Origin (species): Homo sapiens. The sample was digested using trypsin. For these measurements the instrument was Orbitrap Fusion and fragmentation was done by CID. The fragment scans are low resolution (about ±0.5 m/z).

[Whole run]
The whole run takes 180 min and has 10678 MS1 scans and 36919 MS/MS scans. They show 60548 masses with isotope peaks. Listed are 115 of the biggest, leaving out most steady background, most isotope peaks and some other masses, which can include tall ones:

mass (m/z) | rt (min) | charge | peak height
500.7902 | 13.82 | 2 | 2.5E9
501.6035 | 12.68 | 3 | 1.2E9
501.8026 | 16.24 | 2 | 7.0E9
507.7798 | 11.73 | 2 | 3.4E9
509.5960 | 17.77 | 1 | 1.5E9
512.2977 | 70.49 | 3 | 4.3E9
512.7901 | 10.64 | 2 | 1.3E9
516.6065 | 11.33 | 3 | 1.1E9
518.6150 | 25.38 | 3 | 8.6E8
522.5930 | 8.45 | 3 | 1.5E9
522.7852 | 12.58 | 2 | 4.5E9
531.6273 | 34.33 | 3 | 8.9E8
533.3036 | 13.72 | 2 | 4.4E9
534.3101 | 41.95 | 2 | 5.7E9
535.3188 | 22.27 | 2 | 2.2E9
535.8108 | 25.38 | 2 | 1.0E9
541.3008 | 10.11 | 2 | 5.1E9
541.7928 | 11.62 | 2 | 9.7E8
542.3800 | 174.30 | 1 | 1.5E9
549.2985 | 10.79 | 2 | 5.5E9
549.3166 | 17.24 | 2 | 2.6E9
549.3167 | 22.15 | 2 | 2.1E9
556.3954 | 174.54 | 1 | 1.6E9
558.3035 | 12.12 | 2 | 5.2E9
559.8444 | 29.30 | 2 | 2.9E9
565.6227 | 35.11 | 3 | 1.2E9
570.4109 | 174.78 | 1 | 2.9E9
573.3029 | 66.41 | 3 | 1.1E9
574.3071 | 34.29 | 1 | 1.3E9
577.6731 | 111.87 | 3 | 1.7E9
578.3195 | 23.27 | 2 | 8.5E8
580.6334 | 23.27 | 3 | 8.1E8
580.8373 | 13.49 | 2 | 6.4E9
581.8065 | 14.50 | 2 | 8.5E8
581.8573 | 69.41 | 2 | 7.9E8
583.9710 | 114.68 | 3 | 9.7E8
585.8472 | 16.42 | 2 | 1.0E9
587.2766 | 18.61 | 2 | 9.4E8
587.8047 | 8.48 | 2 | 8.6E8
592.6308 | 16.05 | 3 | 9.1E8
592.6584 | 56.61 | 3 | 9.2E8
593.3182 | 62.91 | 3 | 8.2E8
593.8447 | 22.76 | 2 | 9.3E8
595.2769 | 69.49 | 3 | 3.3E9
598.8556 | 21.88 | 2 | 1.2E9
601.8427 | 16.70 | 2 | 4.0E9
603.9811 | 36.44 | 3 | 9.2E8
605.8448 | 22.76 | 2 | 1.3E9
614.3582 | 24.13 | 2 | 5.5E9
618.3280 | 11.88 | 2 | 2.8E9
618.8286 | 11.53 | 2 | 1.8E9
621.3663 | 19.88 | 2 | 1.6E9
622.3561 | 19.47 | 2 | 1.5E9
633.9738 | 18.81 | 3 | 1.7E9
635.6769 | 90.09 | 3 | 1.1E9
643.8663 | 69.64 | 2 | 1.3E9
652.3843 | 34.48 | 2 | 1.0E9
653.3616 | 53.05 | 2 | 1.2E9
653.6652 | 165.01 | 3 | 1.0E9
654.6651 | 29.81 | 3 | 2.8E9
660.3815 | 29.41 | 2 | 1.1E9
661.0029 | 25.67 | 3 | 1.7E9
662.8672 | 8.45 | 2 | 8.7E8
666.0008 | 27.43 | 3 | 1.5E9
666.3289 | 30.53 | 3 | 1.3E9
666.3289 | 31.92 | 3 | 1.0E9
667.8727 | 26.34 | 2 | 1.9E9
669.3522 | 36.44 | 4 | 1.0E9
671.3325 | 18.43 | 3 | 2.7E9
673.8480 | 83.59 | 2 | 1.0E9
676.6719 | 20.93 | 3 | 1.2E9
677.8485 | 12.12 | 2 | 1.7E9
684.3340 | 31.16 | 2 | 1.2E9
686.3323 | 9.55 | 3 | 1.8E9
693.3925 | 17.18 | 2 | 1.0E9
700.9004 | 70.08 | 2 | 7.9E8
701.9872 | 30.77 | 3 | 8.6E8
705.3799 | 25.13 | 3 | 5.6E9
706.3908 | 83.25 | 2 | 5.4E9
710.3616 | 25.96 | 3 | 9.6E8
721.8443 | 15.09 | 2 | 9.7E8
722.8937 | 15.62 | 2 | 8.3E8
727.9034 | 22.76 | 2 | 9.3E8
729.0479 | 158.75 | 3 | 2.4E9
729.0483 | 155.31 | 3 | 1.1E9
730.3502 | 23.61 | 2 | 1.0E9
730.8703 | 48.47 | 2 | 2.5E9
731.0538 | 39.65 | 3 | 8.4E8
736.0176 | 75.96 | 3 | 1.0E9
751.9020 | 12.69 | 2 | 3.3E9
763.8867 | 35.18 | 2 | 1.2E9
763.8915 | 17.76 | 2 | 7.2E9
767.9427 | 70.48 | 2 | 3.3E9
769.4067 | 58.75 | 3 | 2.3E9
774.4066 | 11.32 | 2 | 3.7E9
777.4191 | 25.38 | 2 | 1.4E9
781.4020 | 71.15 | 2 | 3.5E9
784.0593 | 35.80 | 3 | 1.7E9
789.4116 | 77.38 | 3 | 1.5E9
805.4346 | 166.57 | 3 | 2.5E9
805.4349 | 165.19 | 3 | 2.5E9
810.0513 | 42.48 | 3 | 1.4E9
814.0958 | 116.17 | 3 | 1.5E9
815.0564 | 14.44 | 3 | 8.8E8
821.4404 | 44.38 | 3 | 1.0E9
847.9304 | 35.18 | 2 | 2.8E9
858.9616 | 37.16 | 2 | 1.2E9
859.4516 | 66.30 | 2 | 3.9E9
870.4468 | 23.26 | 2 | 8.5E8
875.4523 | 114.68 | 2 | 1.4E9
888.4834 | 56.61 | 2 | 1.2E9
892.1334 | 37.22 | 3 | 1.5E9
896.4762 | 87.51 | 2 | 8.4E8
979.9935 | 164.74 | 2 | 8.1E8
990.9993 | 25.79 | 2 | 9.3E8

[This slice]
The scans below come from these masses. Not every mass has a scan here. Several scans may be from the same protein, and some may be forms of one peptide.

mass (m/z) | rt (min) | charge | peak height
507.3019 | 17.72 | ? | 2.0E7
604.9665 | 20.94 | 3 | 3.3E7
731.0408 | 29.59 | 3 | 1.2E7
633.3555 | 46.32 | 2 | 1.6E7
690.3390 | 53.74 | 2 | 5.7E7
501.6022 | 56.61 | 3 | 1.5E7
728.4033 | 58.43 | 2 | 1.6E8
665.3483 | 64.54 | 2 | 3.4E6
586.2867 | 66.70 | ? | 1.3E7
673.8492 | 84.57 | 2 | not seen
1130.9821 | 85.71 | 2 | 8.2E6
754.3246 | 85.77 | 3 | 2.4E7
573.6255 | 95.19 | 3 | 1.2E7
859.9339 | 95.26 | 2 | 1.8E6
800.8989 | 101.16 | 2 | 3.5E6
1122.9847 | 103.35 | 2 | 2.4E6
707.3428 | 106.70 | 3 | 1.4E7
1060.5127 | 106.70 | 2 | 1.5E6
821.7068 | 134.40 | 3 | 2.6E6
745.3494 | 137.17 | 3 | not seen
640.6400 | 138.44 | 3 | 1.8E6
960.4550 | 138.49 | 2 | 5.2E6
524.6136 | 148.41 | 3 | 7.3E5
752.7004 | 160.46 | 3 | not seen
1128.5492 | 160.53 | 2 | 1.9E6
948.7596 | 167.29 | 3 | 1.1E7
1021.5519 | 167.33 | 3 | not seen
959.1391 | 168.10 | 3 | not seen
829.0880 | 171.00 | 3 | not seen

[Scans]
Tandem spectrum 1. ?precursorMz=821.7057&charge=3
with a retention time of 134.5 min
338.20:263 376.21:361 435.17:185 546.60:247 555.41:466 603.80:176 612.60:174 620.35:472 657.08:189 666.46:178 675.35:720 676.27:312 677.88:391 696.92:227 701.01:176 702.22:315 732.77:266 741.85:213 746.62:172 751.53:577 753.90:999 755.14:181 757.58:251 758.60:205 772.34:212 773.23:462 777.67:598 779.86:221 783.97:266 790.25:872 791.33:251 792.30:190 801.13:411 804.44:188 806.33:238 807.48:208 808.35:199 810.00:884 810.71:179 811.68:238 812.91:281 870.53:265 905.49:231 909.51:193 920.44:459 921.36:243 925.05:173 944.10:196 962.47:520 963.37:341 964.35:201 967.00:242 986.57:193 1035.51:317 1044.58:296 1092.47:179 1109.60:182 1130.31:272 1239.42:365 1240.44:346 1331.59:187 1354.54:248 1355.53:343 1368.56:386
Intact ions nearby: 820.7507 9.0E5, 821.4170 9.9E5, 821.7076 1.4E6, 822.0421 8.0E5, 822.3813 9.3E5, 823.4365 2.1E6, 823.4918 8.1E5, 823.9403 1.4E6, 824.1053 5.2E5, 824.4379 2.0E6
Putative IDs:
1. [+229.1629]-GGDAGDAFDGFDFGDDPSDK[+229.1629] | 0.99
Source protein: Fibrinogen gamma chain (FGG, P02679)
Fragment assignments: 376.21 y1, 675.35 y4, 338.20 y4^2, 790.25 y5, 905.49 y6, 962.47 y7, 1109.60 y8, 555.41 y8^2, 702.22 b6, 773.23 b7, 920.44 b8, 546.60 b10^2, 1239.42 b11, 620.35 b11^2, 1354.54 b12, 677.88 b12^2, 751.53 b13^2, 779.86 b14^2, 1044.58 b19^2, 772.34 y12^2 or y5-18, 1035.51 b9 or b19-18^2, 1092.47 b10 or y8-17, 676.27 y4+i, 791.33 y5+i, 921.36 b8+i, 963.37 y7+i, 1240.44 b11+i

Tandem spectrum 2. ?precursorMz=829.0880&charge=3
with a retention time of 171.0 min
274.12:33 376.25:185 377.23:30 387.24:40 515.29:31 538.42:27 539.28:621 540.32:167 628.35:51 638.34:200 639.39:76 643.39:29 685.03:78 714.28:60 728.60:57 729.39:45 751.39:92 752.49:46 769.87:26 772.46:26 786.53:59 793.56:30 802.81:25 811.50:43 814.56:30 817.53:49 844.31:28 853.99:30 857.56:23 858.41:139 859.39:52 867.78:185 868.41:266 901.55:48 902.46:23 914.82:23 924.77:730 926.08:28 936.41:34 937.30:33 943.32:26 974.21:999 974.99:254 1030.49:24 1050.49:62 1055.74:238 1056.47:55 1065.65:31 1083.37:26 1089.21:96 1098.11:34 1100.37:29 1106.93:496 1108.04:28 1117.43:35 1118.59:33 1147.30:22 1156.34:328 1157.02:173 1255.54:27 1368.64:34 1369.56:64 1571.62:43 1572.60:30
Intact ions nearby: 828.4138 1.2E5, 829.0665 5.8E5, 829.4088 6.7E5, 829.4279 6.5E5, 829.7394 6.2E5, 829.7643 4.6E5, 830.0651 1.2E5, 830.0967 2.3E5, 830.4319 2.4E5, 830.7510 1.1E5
Putative IDs:
1. [+229.1629]-EGAEIEPWEDADYLVYK[+229.1629] | 0.99
Source protein: USP6 N-terminal-like protein (USP6NL, Q92738)
Fragment assignments: 376.25 y1, 539.28 y2, 638.34 y3, 751.39 y4, 515.29 y6^2, 814.56 y11^2, 858.41 b6, 1571.62 b12, 786.53 b12^2, 867.78 b13^2, 924.77 b14^2, 974.21 b15^2, 1055.74 b16^2, 377.23 y1+i, 540.32 y2+i, 639.39 y3+i, 752.49 y4+i, 859.39 b6+i, 1572.60 b12+i

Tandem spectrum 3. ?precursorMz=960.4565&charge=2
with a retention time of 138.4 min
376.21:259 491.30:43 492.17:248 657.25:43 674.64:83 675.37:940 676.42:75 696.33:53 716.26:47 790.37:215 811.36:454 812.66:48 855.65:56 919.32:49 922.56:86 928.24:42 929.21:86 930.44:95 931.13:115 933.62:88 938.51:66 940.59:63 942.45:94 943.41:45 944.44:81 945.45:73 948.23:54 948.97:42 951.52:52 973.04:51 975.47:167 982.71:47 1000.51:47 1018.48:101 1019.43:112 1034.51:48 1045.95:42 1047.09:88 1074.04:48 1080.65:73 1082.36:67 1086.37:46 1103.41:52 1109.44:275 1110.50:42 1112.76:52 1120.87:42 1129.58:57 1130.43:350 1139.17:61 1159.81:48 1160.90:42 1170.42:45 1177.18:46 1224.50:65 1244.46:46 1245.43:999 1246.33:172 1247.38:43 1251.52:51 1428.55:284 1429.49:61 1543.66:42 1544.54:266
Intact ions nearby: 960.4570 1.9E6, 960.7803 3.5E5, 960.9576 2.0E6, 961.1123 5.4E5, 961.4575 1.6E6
Compared with scan 1, this peptide measures about 543.20 Da lighter. Recurring here: that scan's y1, y4, y5 and y8. Shifted by that mass: that scan's b11 to 696.33 (b4 here), b12 to 811.36 (b5 here).
Putative IDs:
1. [+229.1629]-FDGFDFGDDPSDK[+229.1629] | 0.99
Source protein: Fibrinogen gamma chain (FGG, P02679)
Fragment assignments: 376.21 y1, 491.30 y2, 675.37 y4, 790.37 y5, 1109.44 y8, 1224.50 y9, 1428.55 y11, 1543.66 y12, 492.17 b2, 696.33 b4, 811.36 b5, 1130.43 b8, 1245.43 b9, 1429.49 b11, 1544.54 b12, 657.25 y4-18, 944.44 y7-18, 930.44 a6, 951.52 parent-18^2, 676.42 y4+i, 1110.50 y8+i, 1246.33 b9+i

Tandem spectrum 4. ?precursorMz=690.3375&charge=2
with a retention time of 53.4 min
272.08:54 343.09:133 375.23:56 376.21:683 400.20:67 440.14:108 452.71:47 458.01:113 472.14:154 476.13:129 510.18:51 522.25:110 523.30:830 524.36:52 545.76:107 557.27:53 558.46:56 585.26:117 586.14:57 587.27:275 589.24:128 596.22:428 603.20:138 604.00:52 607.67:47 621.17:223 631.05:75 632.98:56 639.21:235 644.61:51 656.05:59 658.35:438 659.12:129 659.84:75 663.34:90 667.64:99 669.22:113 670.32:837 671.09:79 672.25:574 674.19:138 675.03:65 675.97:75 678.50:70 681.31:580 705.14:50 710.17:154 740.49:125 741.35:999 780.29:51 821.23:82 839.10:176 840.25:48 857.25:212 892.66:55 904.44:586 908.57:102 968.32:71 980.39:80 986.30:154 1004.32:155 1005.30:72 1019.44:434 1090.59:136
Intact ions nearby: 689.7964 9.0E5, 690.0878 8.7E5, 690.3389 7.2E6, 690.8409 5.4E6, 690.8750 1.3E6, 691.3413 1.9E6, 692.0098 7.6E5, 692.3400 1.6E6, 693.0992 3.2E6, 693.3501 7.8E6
Putative IDs:
1. TSTADYAM[+15.9949]FK[+229.1629] | 0.99
Source protein: Fibrinogen gamma chain (FGG, P02679)
Fragment assignments: 376.21 y1, 523.30 y2, 670.32 y3, 741.35 y4, 904.44 y5, 452.71 y5^2, 1019.44 y6, 510.18 y6^2, 1090.59 y7, 545.76 y7^2, 596.22 y8^2, 476.13 b5, 639.21 b6, 710.17 b7, 857.25 b8, 1004.32 b9, 587.27 y8-18^2, 272.08 b3-18, 343.09 b4-18, 621.17 b6-18, 986.30 b9-18, 681.31 parent-18^2, 524.36 y2+i, 1005.30 b9+i

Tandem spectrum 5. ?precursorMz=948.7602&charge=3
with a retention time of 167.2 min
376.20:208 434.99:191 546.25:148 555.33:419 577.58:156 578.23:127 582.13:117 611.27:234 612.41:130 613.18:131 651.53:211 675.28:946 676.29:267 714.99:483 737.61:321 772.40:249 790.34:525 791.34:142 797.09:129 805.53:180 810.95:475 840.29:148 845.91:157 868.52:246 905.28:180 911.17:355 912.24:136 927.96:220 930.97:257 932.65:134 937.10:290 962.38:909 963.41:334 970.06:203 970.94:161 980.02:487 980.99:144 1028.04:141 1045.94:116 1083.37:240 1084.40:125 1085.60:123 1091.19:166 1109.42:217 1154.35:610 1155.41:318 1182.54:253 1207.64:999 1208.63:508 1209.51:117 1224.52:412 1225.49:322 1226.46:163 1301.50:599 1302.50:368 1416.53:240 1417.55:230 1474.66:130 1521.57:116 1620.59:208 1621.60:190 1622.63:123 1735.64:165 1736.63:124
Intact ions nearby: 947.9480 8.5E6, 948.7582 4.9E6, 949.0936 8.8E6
Relative to scan 1, the neutral mass is about 381.16 Da heavier. Recurring here: scan 1's y1, y4, y5, y6, y7, y8 and y8^2. Shifted by that mass, divided by the ion's charge: that scan's b6 to 1083.37 (b9 here), b7 to 1154.35 (b10 here), b8 to 1301.50 (b11 here), b10^2 to 737.61 (b13^2 here), b11 to 1620.59 (b14 here).
Putative IDs:
1. [+229.1629]-YFAGGDAGDAFDGFDFGDDPSDK[+229.1629] | 0.99
Source protein: Fibrinogen gamma chain (FGG, P02679)
Fragment assignments: 376.20 y1, 578.23 y3, 675.28 y4, 790.34 y5, 905.28 y6, 962.38 y7, 1109.42 y8, 555.33 y8^2, 1224.52 y9, 714.99 y11^2, 772.40 y12^2, 845.91 y13^2, 611.27 b3, 840.29 b6, 1083.37 b9, 1154.35 b10, 1301.50 b11, 651.53 b11^2, 1416.53 b12, 737.61 b13^2, 1620.59 b14, 810.95 b14^2, 1735.64 b15, 868.52 b15^2, 1028.04 b18^2, 676.29 y4+i, 791.34 y5+i, 963.41 y7+i, 1084.40 b9+i, 1155.41 b10+i, 1225.49 y9+i, 1302.50 b11+i, 1417.55 b12+i, 1621.60 b14+i, 1736.63 b15+i

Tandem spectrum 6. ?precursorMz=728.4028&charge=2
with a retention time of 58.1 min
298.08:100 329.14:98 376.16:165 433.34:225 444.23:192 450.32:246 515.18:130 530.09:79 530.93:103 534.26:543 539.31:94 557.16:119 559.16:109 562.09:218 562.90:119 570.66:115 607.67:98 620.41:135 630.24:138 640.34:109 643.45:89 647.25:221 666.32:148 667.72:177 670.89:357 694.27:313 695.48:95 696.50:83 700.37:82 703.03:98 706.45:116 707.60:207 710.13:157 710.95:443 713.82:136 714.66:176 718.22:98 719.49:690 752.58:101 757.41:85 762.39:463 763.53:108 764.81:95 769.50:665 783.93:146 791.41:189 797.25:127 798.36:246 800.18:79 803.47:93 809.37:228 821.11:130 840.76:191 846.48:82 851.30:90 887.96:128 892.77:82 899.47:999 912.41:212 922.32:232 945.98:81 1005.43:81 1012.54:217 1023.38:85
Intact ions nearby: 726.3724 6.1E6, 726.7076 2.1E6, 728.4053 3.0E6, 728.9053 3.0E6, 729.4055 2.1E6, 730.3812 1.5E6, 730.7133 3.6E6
Putative IDs:
1. DTVQIHDITGK[+229.1629] | 0.99
Source protein: Fibrinogen gamma chain (FGG, P02679)
Fragment assignments: 376.16 y1, 433.34 y2, 534.26 y3, 647.25 y4, 762.39 y5, 899.47 y6, 450.32 y6^2, 1012.54 y7, 620.41 y9^2, 670.89 y10^2, 444.23 b4, 557.16 b5, 694.27 b6, 809.37 b7, 922.32 b8, 1023.38 b9, 298.08 b3-18, 539.31 b5-18, 791.41 b7-18, 1005.43 b9-18, 719.49 parent-18^2, 763.53 y5+i

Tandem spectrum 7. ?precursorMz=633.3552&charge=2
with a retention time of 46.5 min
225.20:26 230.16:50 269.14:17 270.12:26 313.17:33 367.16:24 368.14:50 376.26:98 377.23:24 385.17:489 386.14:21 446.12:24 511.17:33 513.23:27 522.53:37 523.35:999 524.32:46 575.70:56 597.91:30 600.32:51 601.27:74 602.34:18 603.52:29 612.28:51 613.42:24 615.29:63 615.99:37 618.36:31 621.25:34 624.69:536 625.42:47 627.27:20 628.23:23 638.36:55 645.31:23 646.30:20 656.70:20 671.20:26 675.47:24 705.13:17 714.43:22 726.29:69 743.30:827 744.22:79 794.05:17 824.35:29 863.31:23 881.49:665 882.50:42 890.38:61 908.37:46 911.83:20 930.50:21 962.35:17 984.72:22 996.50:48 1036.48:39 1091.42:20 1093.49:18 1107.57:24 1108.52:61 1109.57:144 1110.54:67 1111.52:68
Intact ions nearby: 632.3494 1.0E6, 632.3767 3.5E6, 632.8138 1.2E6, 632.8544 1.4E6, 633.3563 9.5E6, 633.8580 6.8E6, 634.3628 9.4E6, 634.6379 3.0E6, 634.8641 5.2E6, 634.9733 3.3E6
Putative IDs:
1. RLDGSVDFK[+229.1629] | 0.99
Source protein: Fibrinogen gamma chain (FGG, P02679)
Fragment assignments: 376.26 y1, 523.35 y2, 638.36 y3, 824.35 y5, 881.49 y6, 996.50 y7, 1109.57 y8, 270.12 b2, 385.17 b3, 628.23 b6, 743.30 b7, 890.38 b8, 621.25 y3-17, 367.16 b3-18, 368.14 b3-17, 511.17 b5-18, 726.29 b7-17, 600.32 a6, 624.69 parent-18^2, 377.23 y1+i, 386.14 b3+i, 524.32 y2+i, 744.22 b7+i, 882.50 y6+i, 1110.54 y8+i

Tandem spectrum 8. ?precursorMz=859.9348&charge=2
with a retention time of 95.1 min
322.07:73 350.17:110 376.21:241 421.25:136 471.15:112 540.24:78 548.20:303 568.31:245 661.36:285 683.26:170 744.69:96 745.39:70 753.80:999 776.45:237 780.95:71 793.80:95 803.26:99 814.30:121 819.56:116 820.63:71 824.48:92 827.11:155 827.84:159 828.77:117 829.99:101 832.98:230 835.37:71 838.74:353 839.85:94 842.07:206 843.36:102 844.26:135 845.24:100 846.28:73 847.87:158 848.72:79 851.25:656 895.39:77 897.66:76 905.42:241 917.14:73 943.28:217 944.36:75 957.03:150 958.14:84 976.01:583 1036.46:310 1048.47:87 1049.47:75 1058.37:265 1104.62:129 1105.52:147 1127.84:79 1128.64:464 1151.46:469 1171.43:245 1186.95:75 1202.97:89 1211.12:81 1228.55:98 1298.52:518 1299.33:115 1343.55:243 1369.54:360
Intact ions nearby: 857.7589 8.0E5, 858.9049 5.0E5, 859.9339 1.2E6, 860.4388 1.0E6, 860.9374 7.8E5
Putative IDs:
1. IVHAFDMEDLGDK[+229.1629] | 0.99
Source protein: CDGSH iron-sulfur domain-containing protein 1 (CISD1, Q9NZ45)
Fragment assignments: 376.21 y1, 548.20 y3, 661.36 y4, 776.45 y5, 905.42 y6, 1036.46 y7, 1151.46 y8, 1298.52 y9, 1369.54 y10, 753.80 y11^2, 803.26 y12^2, 350.17 b3, 421.25 b4, 568.31 b5, 683.26 b6, 814.30 b7, 943.28 b8, 1058.37 b9, 1171.43 b10, 1228.55 b11, 1343.55 b12, 322.07 a3, 540.24 a5, 851.25 parent-18^2, 944.36 b8+i, 1299.33 y9+i

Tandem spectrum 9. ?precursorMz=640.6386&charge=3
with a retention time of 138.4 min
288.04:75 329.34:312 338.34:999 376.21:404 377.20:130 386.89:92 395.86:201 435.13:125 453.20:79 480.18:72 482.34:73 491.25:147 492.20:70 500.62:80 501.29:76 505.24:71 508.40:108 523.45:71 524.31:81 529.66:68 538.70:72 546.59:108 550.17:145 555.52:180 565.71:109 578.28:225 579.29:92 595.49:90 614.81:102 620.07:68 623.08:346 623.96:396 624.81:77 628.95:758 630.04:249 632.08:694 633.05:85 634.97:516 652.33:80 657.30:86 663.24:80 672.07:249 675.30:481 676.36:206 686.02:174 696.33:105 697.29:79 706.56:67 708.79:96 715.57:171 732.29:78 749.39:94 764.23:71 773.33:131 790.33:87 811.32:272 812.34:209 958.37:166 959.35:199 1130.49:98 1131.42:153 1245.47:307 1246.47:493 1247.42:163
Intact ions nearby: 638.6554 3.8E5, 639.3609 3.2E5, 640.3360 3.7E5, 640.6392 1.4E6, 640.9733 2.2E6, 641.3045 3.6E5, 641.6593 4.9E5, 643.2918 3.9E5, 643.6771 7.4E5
The same neutral mass as scan 3, at another charge and at about the same time. Shared peaks include that scan's b4, b5, b8, b9, y1, y2, y4 and y5.
Putative IDs:
1. [+229.1629]-FDGFDFGDDPSDK[+229.1629] | 0.99
Source protein: Fibrinogen gamma chain (FGG, P02679)
Fragment assignments: 376.21 y1, 491.25 y2, 578.28 y3, 675.30 y4, 338.34 y4^2, 790.33 y5, 395.86 y5^2, 453.20 y6^2, 555.52 y8^2, 696.33 b4, 811.32 b5, 958.37 b6, 480.18 b6^2, 508.40 b7^2, 1130.49 b8, 565.71 b8^2, 1245.47 b9, 623.08 b9^2, 672.07 b10^2, 715.57 b11^2, 657.30 y4-18, 634.97 parent-18^3, 579.29 y3+i, 676.36 y4+i

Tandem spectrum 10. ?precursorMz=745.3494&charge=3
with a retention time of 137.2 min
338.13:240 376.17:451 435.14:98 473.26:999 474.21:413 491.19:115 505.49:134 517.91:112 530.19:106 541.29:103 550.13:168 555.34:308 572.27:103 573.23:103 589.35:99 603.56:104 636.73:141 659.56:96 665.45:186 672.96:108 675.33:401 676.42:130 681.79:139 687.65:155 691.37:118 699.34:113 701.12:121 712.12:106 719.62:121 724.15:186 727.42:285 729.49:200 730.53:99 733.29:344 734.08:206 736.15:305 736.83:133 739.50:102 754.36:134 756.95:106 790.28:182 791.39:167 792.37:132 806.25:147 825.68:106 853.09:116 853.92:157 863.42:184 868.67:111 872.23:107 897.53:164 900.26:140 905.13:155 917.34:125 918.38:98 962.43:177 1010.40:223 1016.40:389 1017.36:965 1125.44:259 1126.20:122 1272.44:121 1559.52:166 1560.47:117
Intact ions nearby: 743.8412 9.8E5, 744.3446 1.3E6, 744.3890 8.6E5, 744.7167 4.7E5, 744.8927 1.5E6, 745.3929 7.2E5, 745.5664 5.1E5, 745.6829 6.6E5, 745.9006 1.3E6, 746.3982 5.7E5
Relative to scan 1, this peptide measures about 229.07 Da lighter. The peaks in common include scan 1's y1, y4, y4^2, y5, y7 and y8^2. Moved by the same mass, divided by the ion's charge: that scan's b6 to 473.26 (b3 here), b8 to 691.37 (b5 here), b11 to 1010.40 (b8 here), b12 to 1125.44 (b9 here), b13^2 to 636.73 (b10^2 here).
Putative IDs:
1. [+229.1629]-AGDAFDGFDFGDDPSDK[+229.1629] | 0.99
Source protein: Fibrinogen gamma chain (FGG, P02679)
Fragment assignments: 376.17 y1, 491.19 y2, 675.33 y4, 338.13 y4^2, 790.28 y5, 962.43 y7, 555.34 y8^2, 473.26 b3, 691.37 b5, 806.25 b6, 1010.40 b8, 1125.44 b9, 1272.44 b10, 636.73 b10^2, 665.45 b11^2, 1559.52 b13, 863.42 b7 or b15-18^2, 739.50 parent-18^3, 474.21 b3+i, 676.42 y4+i, 1560.47 b13+i

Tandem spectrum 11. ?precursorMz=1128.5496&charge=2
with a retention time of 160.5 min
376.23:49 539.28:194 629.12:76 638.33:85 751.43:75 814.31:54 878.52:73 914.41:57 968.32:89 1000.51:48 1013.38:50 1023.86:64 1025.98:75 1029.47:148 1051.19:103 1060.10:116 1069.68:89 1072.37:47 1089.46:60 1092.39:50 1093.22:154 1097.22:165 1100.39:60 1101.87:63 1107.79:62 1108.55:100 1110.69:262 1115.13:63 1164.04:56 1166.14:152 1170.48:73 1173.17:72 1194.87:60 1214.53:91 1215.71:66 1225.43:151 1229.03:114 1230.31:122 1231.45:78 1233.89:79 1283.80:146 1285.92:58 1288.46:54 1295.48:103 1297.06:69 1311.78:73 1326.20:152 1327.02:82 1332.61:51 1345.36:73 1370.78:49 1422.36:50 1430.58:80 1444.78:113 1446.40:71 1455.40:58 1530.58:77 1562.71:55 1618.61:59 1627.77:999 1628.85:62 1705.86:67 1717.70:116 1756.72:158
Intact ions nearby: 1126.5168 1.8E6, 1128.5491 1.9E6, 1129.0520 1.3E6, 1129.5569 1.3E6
Relative to scan 2, the neutral mass is about 229.16 Da lighter. The peaks in common include scan 2's y1, y2, y3, y4 and y11^2. Shifted by that mass: scan 2's b6 to 629.12.
Putative IDs:
1. EGAEIEPWEDADYLVYK[+229.1629] | 0.99
Source protein: USP6 N-terminal-like protein (USP6NL, Q92738)
Fragment assignments: 376.23 y1, 539.28 y2, 638.33 y3, 751.43 y4, 914.41 y5, 1029.47 y6, 1530.58 y10, 1627.77 y11, 814.31 y11^2, 1756.72 y12, 629.12 b6, 1618.61 b14, 1717.70 b15, 1013.38 a9, 1628.85 y11+i

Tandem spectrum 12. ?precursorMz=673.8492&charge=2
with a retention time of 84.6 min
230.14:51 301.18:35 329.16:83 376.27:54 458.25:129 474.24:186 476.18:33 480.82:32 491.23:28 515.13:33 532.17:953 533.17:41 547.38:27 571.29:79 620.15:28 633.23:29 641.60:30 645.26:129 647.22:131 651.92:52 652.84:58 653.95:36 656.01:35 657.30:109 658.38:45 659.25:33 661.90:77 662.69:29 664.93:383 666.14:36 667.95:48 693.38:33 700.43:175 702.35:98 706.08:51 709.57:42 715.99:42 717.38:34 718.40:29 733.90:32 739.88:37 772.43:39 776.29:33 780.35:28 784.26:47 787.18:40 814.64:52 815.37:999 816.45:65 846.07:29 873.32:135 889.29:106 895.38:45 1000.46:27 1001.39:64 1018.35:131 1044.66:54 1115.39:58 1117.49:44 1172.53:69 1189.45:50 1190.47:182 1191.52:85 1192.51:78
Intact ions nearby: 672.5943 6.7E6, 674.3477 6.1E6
Putative IDs:
1. [+229.1629]-VELEDWNGR | 0.99
Source protein: Fibrinogen gamma chain (FGG, P02679)
Fragment assignments: 532.17 y4, 647.22 y5, 776.29 y6, 889.29 y7, 1018.35 y8, 329.16 b1, 458.25 b2, 571.29 b3, 700.43 b4, 815.37 b5, 1115.39 b7, 1172.53 b8, 515.13 y4-17, 1000.46 y8-18, 301.18 a1, 664.93 parent-18^2, 533.17 y4+i, 816.45 b5+i

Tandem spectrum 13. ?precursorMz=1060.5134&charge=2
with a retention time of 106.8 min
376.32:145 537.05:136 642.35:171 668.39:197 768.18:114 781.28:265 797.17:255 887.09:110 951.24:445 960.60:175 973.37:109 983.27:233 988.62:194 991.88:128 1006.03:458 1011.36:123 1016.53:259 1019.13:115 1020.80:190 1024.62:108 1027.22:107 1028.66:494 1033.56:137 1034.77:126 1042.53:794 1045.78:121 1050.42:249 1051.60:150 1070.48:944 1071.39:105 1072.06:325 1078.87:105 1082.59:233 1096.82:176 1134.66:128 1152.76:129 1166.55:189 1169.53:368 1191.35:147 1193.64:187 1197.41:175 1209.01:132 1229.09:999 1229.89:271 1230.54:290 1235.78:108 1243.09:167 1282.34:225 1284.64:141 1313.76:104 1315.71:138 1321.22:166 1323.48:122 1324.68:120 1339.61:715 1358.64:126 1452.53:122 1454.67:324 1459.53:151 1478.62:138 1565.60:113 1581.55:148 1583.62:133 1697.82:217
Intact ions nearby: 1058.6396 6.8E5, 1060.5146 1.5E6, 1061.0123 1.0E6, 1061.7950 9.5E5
Putative IDs:
1. GHDLNEDGLVSWEEYK[+229.1629] | 0.99
Source protein: Calumenin (CALU, O43852)
Fragment assignments: 376.32 y1, 668.39 y3, 1070.48 y6, 1169.53 y7, 1339.61 y9, 1454.67 y10, 1583.62 y11, 1697.82 y12, 537.05 b5, 781.28 b7, 951.24 b9, 1050.42 b10, 1323.48 b12, 1452.53 b13, 1581.55 b14, 1071.39 y6+i

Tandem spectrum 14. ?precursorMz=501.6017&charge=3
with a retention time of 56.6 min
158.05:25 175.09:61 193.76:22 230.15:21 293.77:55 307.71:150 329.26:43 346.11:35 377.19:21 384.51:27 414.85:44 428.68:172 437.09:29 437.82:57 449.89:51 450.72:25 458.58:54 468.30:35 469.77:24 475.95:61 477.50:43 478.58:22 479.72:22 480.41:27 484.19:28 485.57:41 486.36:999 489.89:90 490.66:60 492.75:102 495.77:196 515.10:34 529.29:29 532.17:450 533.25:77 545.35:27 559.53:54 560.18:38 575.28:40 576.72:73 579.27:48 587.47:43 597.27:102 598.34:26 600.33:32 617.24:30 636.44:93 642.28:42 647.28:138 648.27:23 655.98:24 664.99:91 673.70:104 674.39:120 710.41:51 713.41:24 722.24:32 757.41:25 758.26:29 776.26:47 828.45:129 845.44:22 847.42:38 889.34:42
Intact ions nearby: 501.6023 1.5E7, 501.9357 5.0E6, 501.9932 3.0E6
Compared with scan 12, the neutral mass is about 156.10 Da heavier. Recurring here: scan 12's y4, y5, y6 and y7.
Putative IDs:
1. [+229.1629]-RVELEDWNGR | 0.99
Source protein: Fibrinogen gamma chain (FGG, P02679)
Fragment assignments: 175.09 y1, 346.11 y3, 532.17 y4, 647.28 y5, 776.26 y6, 889.34 y7, 307.71 b3^2, 428.68 b5^2, 486.36 b6^2, 636.44 b8^2, 664.99 b9^2, 597.27 b3-17, 495.77 parent-18^3, 533.25 y4+i, 598.34 b3-17+i, 648.27 y5+i

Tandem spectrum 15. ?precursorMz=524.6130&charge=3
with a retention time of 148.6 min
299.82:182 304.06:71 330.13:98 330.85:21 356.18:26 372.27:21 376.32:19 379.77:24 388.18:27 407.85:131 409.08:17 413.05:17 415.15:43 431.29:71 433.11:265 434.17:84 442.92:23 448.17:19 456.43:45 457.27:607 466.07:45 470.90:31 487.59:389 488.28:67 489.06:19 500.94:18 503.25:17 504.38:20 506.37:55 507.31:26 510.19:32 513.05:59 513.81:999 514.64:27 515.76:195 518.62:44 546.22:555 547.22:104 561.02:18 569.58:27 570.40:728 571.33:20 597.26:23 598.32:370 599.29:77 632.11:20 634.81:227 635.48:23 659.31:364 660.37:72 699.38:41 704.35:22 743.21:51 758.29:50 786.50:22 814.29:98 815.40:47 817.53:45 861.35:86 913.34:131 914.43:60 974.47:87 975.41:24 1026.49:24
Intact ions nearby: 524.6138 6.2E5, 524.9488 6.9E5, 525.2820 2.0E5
Putative IDs:
1. [+229.1629]-DPWDAVLLEER | 0.99
Source protein: Phosphatidylinositol 4-phosphate 3-kinase C2 domain-containing subunit alpha (PIK3C2A, O00443)
Fragment assignments: 304.06 y2, 433.11 y3, 546.22 y4, 659.31 y5, 330.13 y5^2, 758.29 y6, 379.77 y6^2, 743.21 b4, 814.29 b5, 407.85 b5^2, 913.34 b6, 457.27 b6^2, 1026.49 b7, 513.81 b7^2, 570.40 b8^2, 634.81 b9^2, 699.38 b10^2, 434.17 y3+i, 547.22 y4+i, 660.37 y5+i, 815.40 b5+i, 914.43 b6+i

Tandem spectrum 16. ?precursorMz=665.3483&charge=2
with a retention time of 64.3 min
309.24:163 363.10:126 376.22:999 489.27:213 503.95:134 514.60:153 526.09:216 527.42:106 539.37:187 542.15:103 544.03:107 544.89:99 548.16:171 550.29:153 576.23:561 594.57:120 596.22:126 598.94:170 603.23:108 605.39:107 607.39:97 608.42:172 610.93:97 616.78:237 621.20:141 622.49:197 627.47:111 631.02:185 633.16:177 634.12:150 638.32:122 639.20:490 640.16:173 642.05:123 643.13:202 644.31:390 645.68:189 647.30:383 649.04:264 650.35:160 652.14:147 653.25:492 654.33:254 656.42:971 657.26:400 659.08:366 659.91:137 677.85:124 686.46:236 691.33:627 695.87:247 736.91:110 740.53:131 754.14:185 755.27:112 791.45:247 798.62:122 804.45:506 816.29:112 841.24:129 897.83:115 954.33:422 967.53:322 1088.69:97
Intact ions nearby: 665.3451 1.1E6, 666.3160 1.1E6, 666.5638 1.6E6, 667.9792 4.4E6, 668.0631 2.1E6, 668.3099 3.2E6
Putative IDs:
1. M[+15.9949]SQYLDSLK[+229.1629] | 0.99
Source protein: NADH-cytochrome b5 reductase 1 (CYB5R1, Q9UHQ9)
Fragment assignments: 376.22 y1, 489.27 y2, 576.23 y3, 691.33 y4, 804.45 y5, 967.53 y6, 363.10 b3, 526.09 b4, 639.20 b5, 754.14 b6, 841.24 b7, 954.33 b8, 621.20 b5-18, 656.42 parent-18^2, 640.16 b5+i, 755.27 b6+i

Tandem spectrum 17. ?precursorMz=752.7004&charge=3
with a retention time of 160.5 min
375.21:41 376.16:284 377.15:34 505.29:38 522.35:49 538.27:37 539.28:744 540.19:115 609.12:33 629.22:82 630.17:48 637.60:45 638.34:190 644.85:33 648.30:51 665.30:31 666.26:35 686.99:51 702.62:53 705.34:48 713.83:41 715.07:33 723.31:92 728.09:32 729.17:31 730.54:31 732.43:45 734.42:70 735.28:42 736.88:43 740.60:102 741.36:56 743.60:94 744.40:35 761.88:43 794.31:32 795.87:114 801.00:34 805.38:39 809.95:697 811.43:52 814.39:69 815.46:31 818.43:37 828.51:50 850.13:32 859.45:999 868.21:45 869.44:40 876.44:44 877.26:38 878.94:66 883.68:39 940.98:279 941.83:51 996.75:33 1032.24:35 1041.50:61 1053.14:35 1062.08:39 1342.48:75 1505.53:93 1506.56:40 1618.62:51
The same neutral mass as scan 11, in a different charge state and at about the same time. Shared peaks include scan 11's b6, b14, y1, y2, y3 and y11^2.
Putative IDs:
1. EGAEIEPWEDADYLVYK[+229.1629] | 0.99
Source protein: USP6 N-terminal-like protein (USP6NL, Q92738)
Fragment assignments: 376.16 y1, 539.28 y2, 638.34 y3, 814.39 y11^2, 878.94 y12^2, 629.22 b6, 1041.50 b9, 1342.48 b12, 1505.53 b13, 1618.62 b14, 809.95 b14^2, 859.45 b15^2, 940.98 b16^2, 522.35 y2-17, 734.42 y4-17, 805.38 y11-18^2, 377.15 y1+i, 540.19 y2+i, 735.28 y4-17+i, 1506.56 b13+i

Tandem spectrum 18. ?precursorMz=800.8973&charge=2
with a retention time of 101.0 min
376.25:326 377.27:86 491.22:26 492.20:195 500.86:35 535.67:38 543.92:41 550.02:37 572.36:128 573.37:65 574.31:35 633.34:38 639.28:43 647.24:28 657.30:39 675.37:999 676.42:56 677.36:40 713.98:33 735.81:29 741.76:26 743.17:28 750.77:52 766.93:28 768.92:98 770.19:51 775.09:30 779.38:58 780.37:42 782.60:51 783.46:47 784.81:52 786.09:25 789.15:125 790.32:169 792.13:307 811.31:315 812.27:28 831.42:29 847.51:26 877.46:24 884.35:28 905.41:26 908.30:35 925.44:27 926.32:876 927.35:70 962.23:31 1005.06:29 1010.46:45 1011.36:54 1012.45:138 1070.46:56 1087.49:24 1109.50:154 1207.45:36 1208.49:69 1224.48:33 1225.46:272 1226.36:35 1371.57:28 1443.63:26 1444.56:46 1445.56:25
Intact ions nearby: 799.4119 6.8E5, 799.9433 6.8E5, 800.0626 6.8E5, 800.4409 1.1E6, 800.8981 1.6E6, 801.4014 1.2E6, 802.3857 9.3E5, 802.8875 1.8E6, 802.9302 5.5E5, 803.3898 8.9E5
Against scan 9, this peptide measures about 319.11 Da lighter. Shared peaks include that scan's y1, y2, y4 and y5. Moved by the same mass: scan 9's b5 to 492.20 (b2 here), b6 to 639.28 (b3 here), b8 to 811.31 (b5 here), b9 to 926.32 (b6 here).
Putative IDs:
1. [+229.1629]-FDFGDDPSDK[+229.1629] | 0.99
Source protein: Fibrinogen gamma chain (FGG, P02679)
Fragment assignments: 376.25 y1, 491.22 y2, 675.37 y4, 790.32 y5, 905.41 y6, 1109.50 y8, 1224.48 y9, 492.20 b2, 639.28 b3, 811.31 b5, 926.32 b6, 1225.46 b9, 657.30 y4-18, 908.30 b6-18, 792.13 parent-18^2, 676.42 y4+i, 812.27 b5+i, 927.35 b6+i, 1226.36 b9+i

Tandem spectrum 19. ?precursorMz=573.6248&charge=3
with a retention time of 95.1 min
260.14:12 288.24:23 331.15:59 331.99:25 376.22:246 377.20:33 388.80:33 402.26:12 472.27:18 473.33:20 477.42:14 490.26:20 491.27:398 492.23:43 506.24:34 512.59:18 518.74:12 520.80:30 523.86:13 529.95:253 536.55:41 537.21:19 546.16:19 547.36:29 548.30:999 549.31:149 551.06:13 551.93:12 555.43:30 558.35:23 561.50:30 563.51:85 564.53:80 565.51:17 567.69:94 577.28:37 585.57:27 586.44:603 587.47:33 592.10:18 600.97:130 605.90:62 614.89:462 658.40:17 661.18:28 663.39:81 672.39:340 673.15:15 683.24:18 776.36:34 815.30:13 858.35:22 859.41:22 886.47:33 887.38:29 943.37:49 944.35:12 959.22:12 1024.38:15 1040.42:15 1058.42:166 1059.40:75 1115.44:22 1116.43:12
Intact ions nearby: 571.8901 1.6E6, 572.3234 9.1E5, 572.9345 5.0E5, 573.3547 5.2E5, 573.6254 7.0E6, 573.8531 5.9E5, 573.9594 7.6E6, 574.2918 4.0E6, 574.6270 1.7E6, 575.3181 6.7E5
The same neutral mass as scan 8, at another charge and at about the same time. The peaks in common include that scan's b8, b9, y1, y3 and y5.
Putative IDs:
1. IVHAFDMEDLGDK[+229.1629] | 0.99
Source protein: CDGSH iron-sulfur domain-containing protein 1 (CISD1, Q9NZ45)
Fragment assignments: 376.22 y1, 491.27 y2, 548.30 y3, 331.15 y4^2, 776.36 y5, 388.80 y5^2, 943.37 b8, 1058.42 b9, 529.95 b9^2, 586.44 b10^2, 614.89 b11^2, 672.39 b12^2, 520.80 b9-18^2, 577.28 b10-18^2, 663.39 b12-18^2, 377.20 y1+i, 492.23 y2+i, 549.31 y3+i, 944.35 b8+i, 1059.40 b9+i

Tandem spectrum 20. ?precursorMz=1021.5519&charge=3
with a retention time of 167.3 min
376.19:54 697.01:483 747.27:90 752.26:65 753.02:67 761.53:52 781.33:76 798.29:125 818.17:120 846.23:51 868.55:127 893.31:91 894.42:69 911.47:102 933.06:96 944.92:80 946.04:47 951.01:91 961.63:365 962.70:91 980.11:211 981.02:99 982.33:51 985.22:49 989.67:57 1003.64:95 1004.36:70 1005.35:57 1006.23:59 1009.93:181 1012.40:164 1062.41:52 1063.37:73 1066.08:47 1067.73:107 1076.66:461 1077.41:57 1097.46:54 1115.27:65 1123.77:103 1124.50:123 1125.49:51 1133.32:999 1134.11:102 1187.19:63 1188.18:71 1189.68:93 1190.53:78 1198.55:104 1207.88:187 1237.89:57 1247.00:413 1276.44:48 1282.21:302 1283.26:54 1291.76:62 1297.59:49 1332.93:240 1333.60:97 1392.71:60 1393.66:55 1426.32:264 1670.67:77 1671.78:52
Putative IDs:
1. VLGETANILETGETLEPAGAHLVLEEK[+229.1629] | 0.99
Source protein: A-kinase anchor protein 12 (AKAP12, Q02952)
Fragment assignments: 376.19 y1, 747.27 y4, 1392.71 y11, 697.01 y11^2, 761.53 y12^2, 818.17 y13^2, 868.55 y14^2, 933.06 y15^2, 961.63 y16^2, 1076.66 y18^2, 1133.32 y19^2, 1189.68 y20^2, 1247.00 y21^2, 1282.21 y22^2, 1332.93 y23^2, 951.01 y25^3, 798.29 b8, 911.47 b9, 1198.55 b12, 1670.67 b16, 1067.73 y18-18^2, 781.33 b8-17, 893.31 b9-18, 1012.40 y17^2 or a10, 1393.66 y11+i, 1671.78 b16+i

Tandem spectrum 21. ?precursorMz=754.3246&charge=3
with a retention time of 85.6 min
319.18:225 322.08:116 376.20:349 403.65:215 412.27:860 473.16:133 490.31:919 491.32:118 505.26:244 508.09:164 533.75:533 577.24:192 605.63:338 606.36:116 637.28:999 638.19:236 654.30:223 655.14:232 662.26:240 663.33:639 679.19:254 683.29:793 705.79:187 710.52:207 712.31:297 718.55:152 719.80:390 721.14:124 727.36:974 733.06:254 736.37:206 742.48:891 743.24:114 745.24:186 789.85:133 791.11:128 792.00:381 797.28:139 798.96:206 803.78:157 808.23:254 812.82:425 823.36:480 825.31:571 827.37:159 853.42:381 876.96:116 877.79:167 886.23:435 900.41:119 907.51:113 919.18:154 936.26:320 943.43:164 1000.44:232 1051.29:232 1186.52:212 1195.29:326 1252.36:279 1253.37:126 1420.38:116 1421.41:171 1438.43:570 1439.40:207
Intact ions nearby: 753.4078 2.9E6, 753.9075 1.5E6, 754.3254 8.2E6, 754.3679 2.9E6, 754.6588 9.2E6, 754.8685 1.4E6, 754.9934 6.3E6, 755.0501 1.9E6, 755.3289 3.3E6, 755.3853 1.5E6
Putative IDs:
1. FEGNC[+57.0215]AEQDGSGWWM[+15.9949]NK[+229.1629] | 0.99
Source protein: Fibrinogen gamma chain (FGG, P02679)
Fragment assignments: 376.20 y1, 490.31 y2, 637.28 y3, 319.18 y3^2, 823.36 y4, 412.27 y4^2, 505.26 y5^2, 533.75 y6^2, 577.24 y7^2, 605.63 y8^2, 663.33 y9^2, 727.36 y10^2, 792.00 y11^2, 827.37 y12^2, 907.51 y13^2, 679.19 b6, 808.23 b7, 936.26 b8, 1051.29 b9, 1195.29 b11, 1252.36 b12, 1438.43 b13, 719.80 b13^2, 812.82 b14^2, 886.23 b15^2, 943.43 b16^2, 654.30 y9-18^2, 662.26 b6-17, 1421.41 b13-17, 803.78 b14-18^2, 491.32 y2+i, 638.19 y3+i, 1253.37 b12+i, 1439.40 b13+i

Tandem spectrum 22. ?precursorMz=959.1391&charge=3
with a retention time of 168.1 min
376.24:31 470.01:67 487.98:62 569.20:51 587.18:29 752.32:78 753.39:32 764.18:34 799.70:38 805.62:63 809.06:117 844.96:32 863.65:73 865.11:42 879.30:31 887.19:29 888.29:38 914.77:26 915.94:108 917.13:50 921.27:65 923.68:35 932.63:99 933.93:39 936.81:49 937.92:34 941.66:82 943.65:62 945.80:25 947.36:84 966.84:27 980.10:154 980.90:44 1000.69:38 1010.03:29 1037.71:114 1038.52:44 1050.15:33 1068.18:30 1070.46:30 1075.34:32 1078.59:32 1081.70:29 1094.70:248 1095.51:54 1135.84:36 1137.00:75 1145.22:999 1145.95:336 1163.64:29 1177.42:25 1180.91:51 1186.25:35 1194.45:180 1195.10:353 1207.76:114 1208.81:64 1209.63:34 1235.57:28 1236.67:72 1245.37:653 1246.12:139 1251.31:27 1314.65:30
Putative IDs:
1. DGDVTVTNDGATILSMMDVDHQIAK[+229.1629] | 0.90
Source protein: T-complex protein 1 subunit epsilon (CCT5, P48643)
Fragment assignments: 376.24 y1, 809.06 y12^2, 915.94 y14^2, 980.10 y16^2, 1037.71 y17^2, 1145.22 y19^2, 1195.10 y20^2, 1245.37 y21^2, 587.18 b6, 1094.70 y18^2 or b21^2

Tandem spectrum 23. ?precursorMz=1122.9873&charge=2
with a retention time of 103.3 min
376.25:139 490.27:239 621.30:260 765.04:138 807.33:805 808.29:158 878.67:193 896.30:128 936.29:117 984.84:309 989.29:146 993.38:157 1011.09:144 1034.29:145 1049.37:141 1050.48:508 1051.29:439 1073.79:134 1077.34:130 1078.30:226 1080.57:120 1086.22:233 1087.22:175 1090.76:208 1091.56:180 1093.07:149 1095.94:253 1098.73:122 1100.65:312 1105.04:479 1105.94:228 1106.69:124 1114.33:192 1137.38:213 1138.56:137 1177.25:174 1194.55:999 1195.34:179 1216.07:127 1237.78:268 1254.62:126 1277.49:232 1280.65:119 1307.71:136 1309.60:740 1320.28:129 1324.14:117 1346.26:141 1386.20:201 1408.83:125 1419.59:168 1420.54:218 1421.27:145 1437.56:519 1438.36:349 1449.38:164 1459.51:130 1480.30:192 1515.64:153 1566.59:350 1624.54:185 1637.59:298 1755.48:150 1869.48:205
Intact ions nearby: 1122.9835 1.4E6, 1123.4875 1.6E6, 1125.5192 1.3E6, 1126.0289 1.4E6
Relative to scan 21, this peptide measures about 15.99 Da lighter. The peaks in common include that scan's b8, y1 and y2. Shifted by that mass: that scan's y3 to 621.30, y4 to 807.33.
Putative IDs:
1. FEGNC[+57.0215]AEQDGSGWWMNK[+229.1629] | 0.99
Source protein: Fibrinogen gamma chain (FGG, P02679)
Fragment assignments: 376.25 y1, 490.27 y2, 621.30 y3, 807.33 y4, 993.38 y5, 1050.48 y6, 1137.38 y7, 1194.55 y8, 1309.60 y9, 1437.56 y10, 1566.59 y11, 1637.59 y12, 984.84 y15^2, 1049.37 y16^2, 936.29 b8, 1624.54 b14, 1755.48 b15, 1869.48 b16, 1419.59 y10-18, 1034.29 b9-17, 1177.25 b11-18, 1421.27 b13-17, 1420.54 y10-17 or b13-18, 1138.56 y7+i

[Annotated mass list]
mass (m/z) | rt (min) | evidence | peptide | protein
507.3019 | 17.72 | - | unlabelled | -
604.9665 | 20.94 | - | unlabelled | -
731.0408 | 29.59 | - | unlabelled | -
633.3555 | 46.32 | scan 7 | RLDGSVDFK[+229.1629] | FGG
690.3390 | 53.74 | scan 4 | TSTADYAM[+15.9949]FK[+229.1629] | FGG
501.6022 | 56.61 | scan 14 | [+229.1629]-RVELEDWNGR | FGG
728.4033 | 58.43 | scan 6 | DTVQIHDITGK[+229.1629] | FGG
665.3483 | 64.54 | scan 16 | M[+15.9949]SQYLDSLK[+229.1629] | CYB5R1
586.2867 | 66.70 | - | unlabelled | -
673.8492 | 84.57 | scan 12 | [+229.1629]-VELEDWNGR | FGG
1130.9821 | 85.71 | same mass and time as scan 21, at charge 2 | FEGNC[+57.0215]AEQDGSGWWM[+15.9949]NK[+229.1629] | FGG
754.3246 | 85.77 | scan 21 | FEGNC[+57.0215]AEQDGSGWWM[+15.9949]NK[+229.1629] | FGG
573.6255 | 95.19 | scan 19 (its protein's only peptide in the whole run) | IVHAFDMEDLGDK[+229.1629] | CISD1 (rests on one peptide)
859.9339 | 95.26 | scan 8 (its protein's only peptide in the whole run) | IVHAFDMEDLGDK[+229.1629] | CISD1 (rests on one peptide)
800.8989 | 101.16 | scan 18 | [+229.1629]-FDFGDDPSDK[+229.1629] | FGG
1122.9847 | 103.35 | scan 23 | FEGNC[+57.0215]AEQDGSGWWMNK[+229.1629] | FGG
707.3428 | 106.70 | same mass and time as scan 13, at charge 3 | GHDLNEDGLVSWEEYK[+229.1629] | CALU
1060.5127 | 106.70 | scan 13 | GHDLNEDGLVSWEEYK[+229.1629] | CALU
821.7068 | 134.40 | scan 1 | [+229.1629]-GGDAGDAFDGFDFGDDPSDK[+229.1629] | FGG
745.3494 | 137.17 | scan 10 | [+229.1629]-AGDAFDGFDFGDDPSDK[+229.1629] | FGG
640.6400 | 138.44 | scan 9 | [+229.1629]-FDGFDFGDDPSDK[+229.1629] | FGG
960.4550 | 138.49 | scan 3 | [+229.1629]-FDGFDFGDDPSDK[+229.1629] | FGG
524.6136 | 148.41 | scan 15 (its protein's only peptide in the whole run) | [+229.1629]-DPWDAVLLEER | PIK3C2A (rests on one peptide)
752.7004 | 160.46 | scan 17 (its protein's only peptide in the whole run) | EGAEIEPWEDADYLVYK[+229.1629] | USP6NL (rests on one peptide)
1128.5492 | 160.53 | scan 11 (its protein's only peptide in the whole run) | EGAEIEPWEDADYLVYK[+229.1629] | USP6NL (rests on one peptide)
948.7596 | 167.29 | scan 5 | [+229.1629]-YFAGGDAGDAFDGFDFGDDPSDK[+229.1629] | FGG
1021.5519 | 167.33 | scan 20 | VLGETANILETGETLEPAGAHLVLEEK[+229.1629] | AKAP12
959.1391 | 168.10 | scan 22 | DGDVTVTNDGATILSMMDVDHQIAK[+229.1629] | CCT5
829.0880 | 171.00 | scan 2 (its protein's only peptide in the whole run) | [+229.1629]-EGAEIEPWEDADYLVYK[+229.1629] | USP6NL (rests on one peptide)

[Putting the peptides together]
- Scans 1, 3, 4, 5, 6, 7, 9, 10, 12, 14, 18, 21 and 23: 11 peptides of Fibrinogen gamma chain (FGG, P02679). These scans cover residues 167-177, 223-231, 273-292, 306-328 and 348-364 of its 453 residues.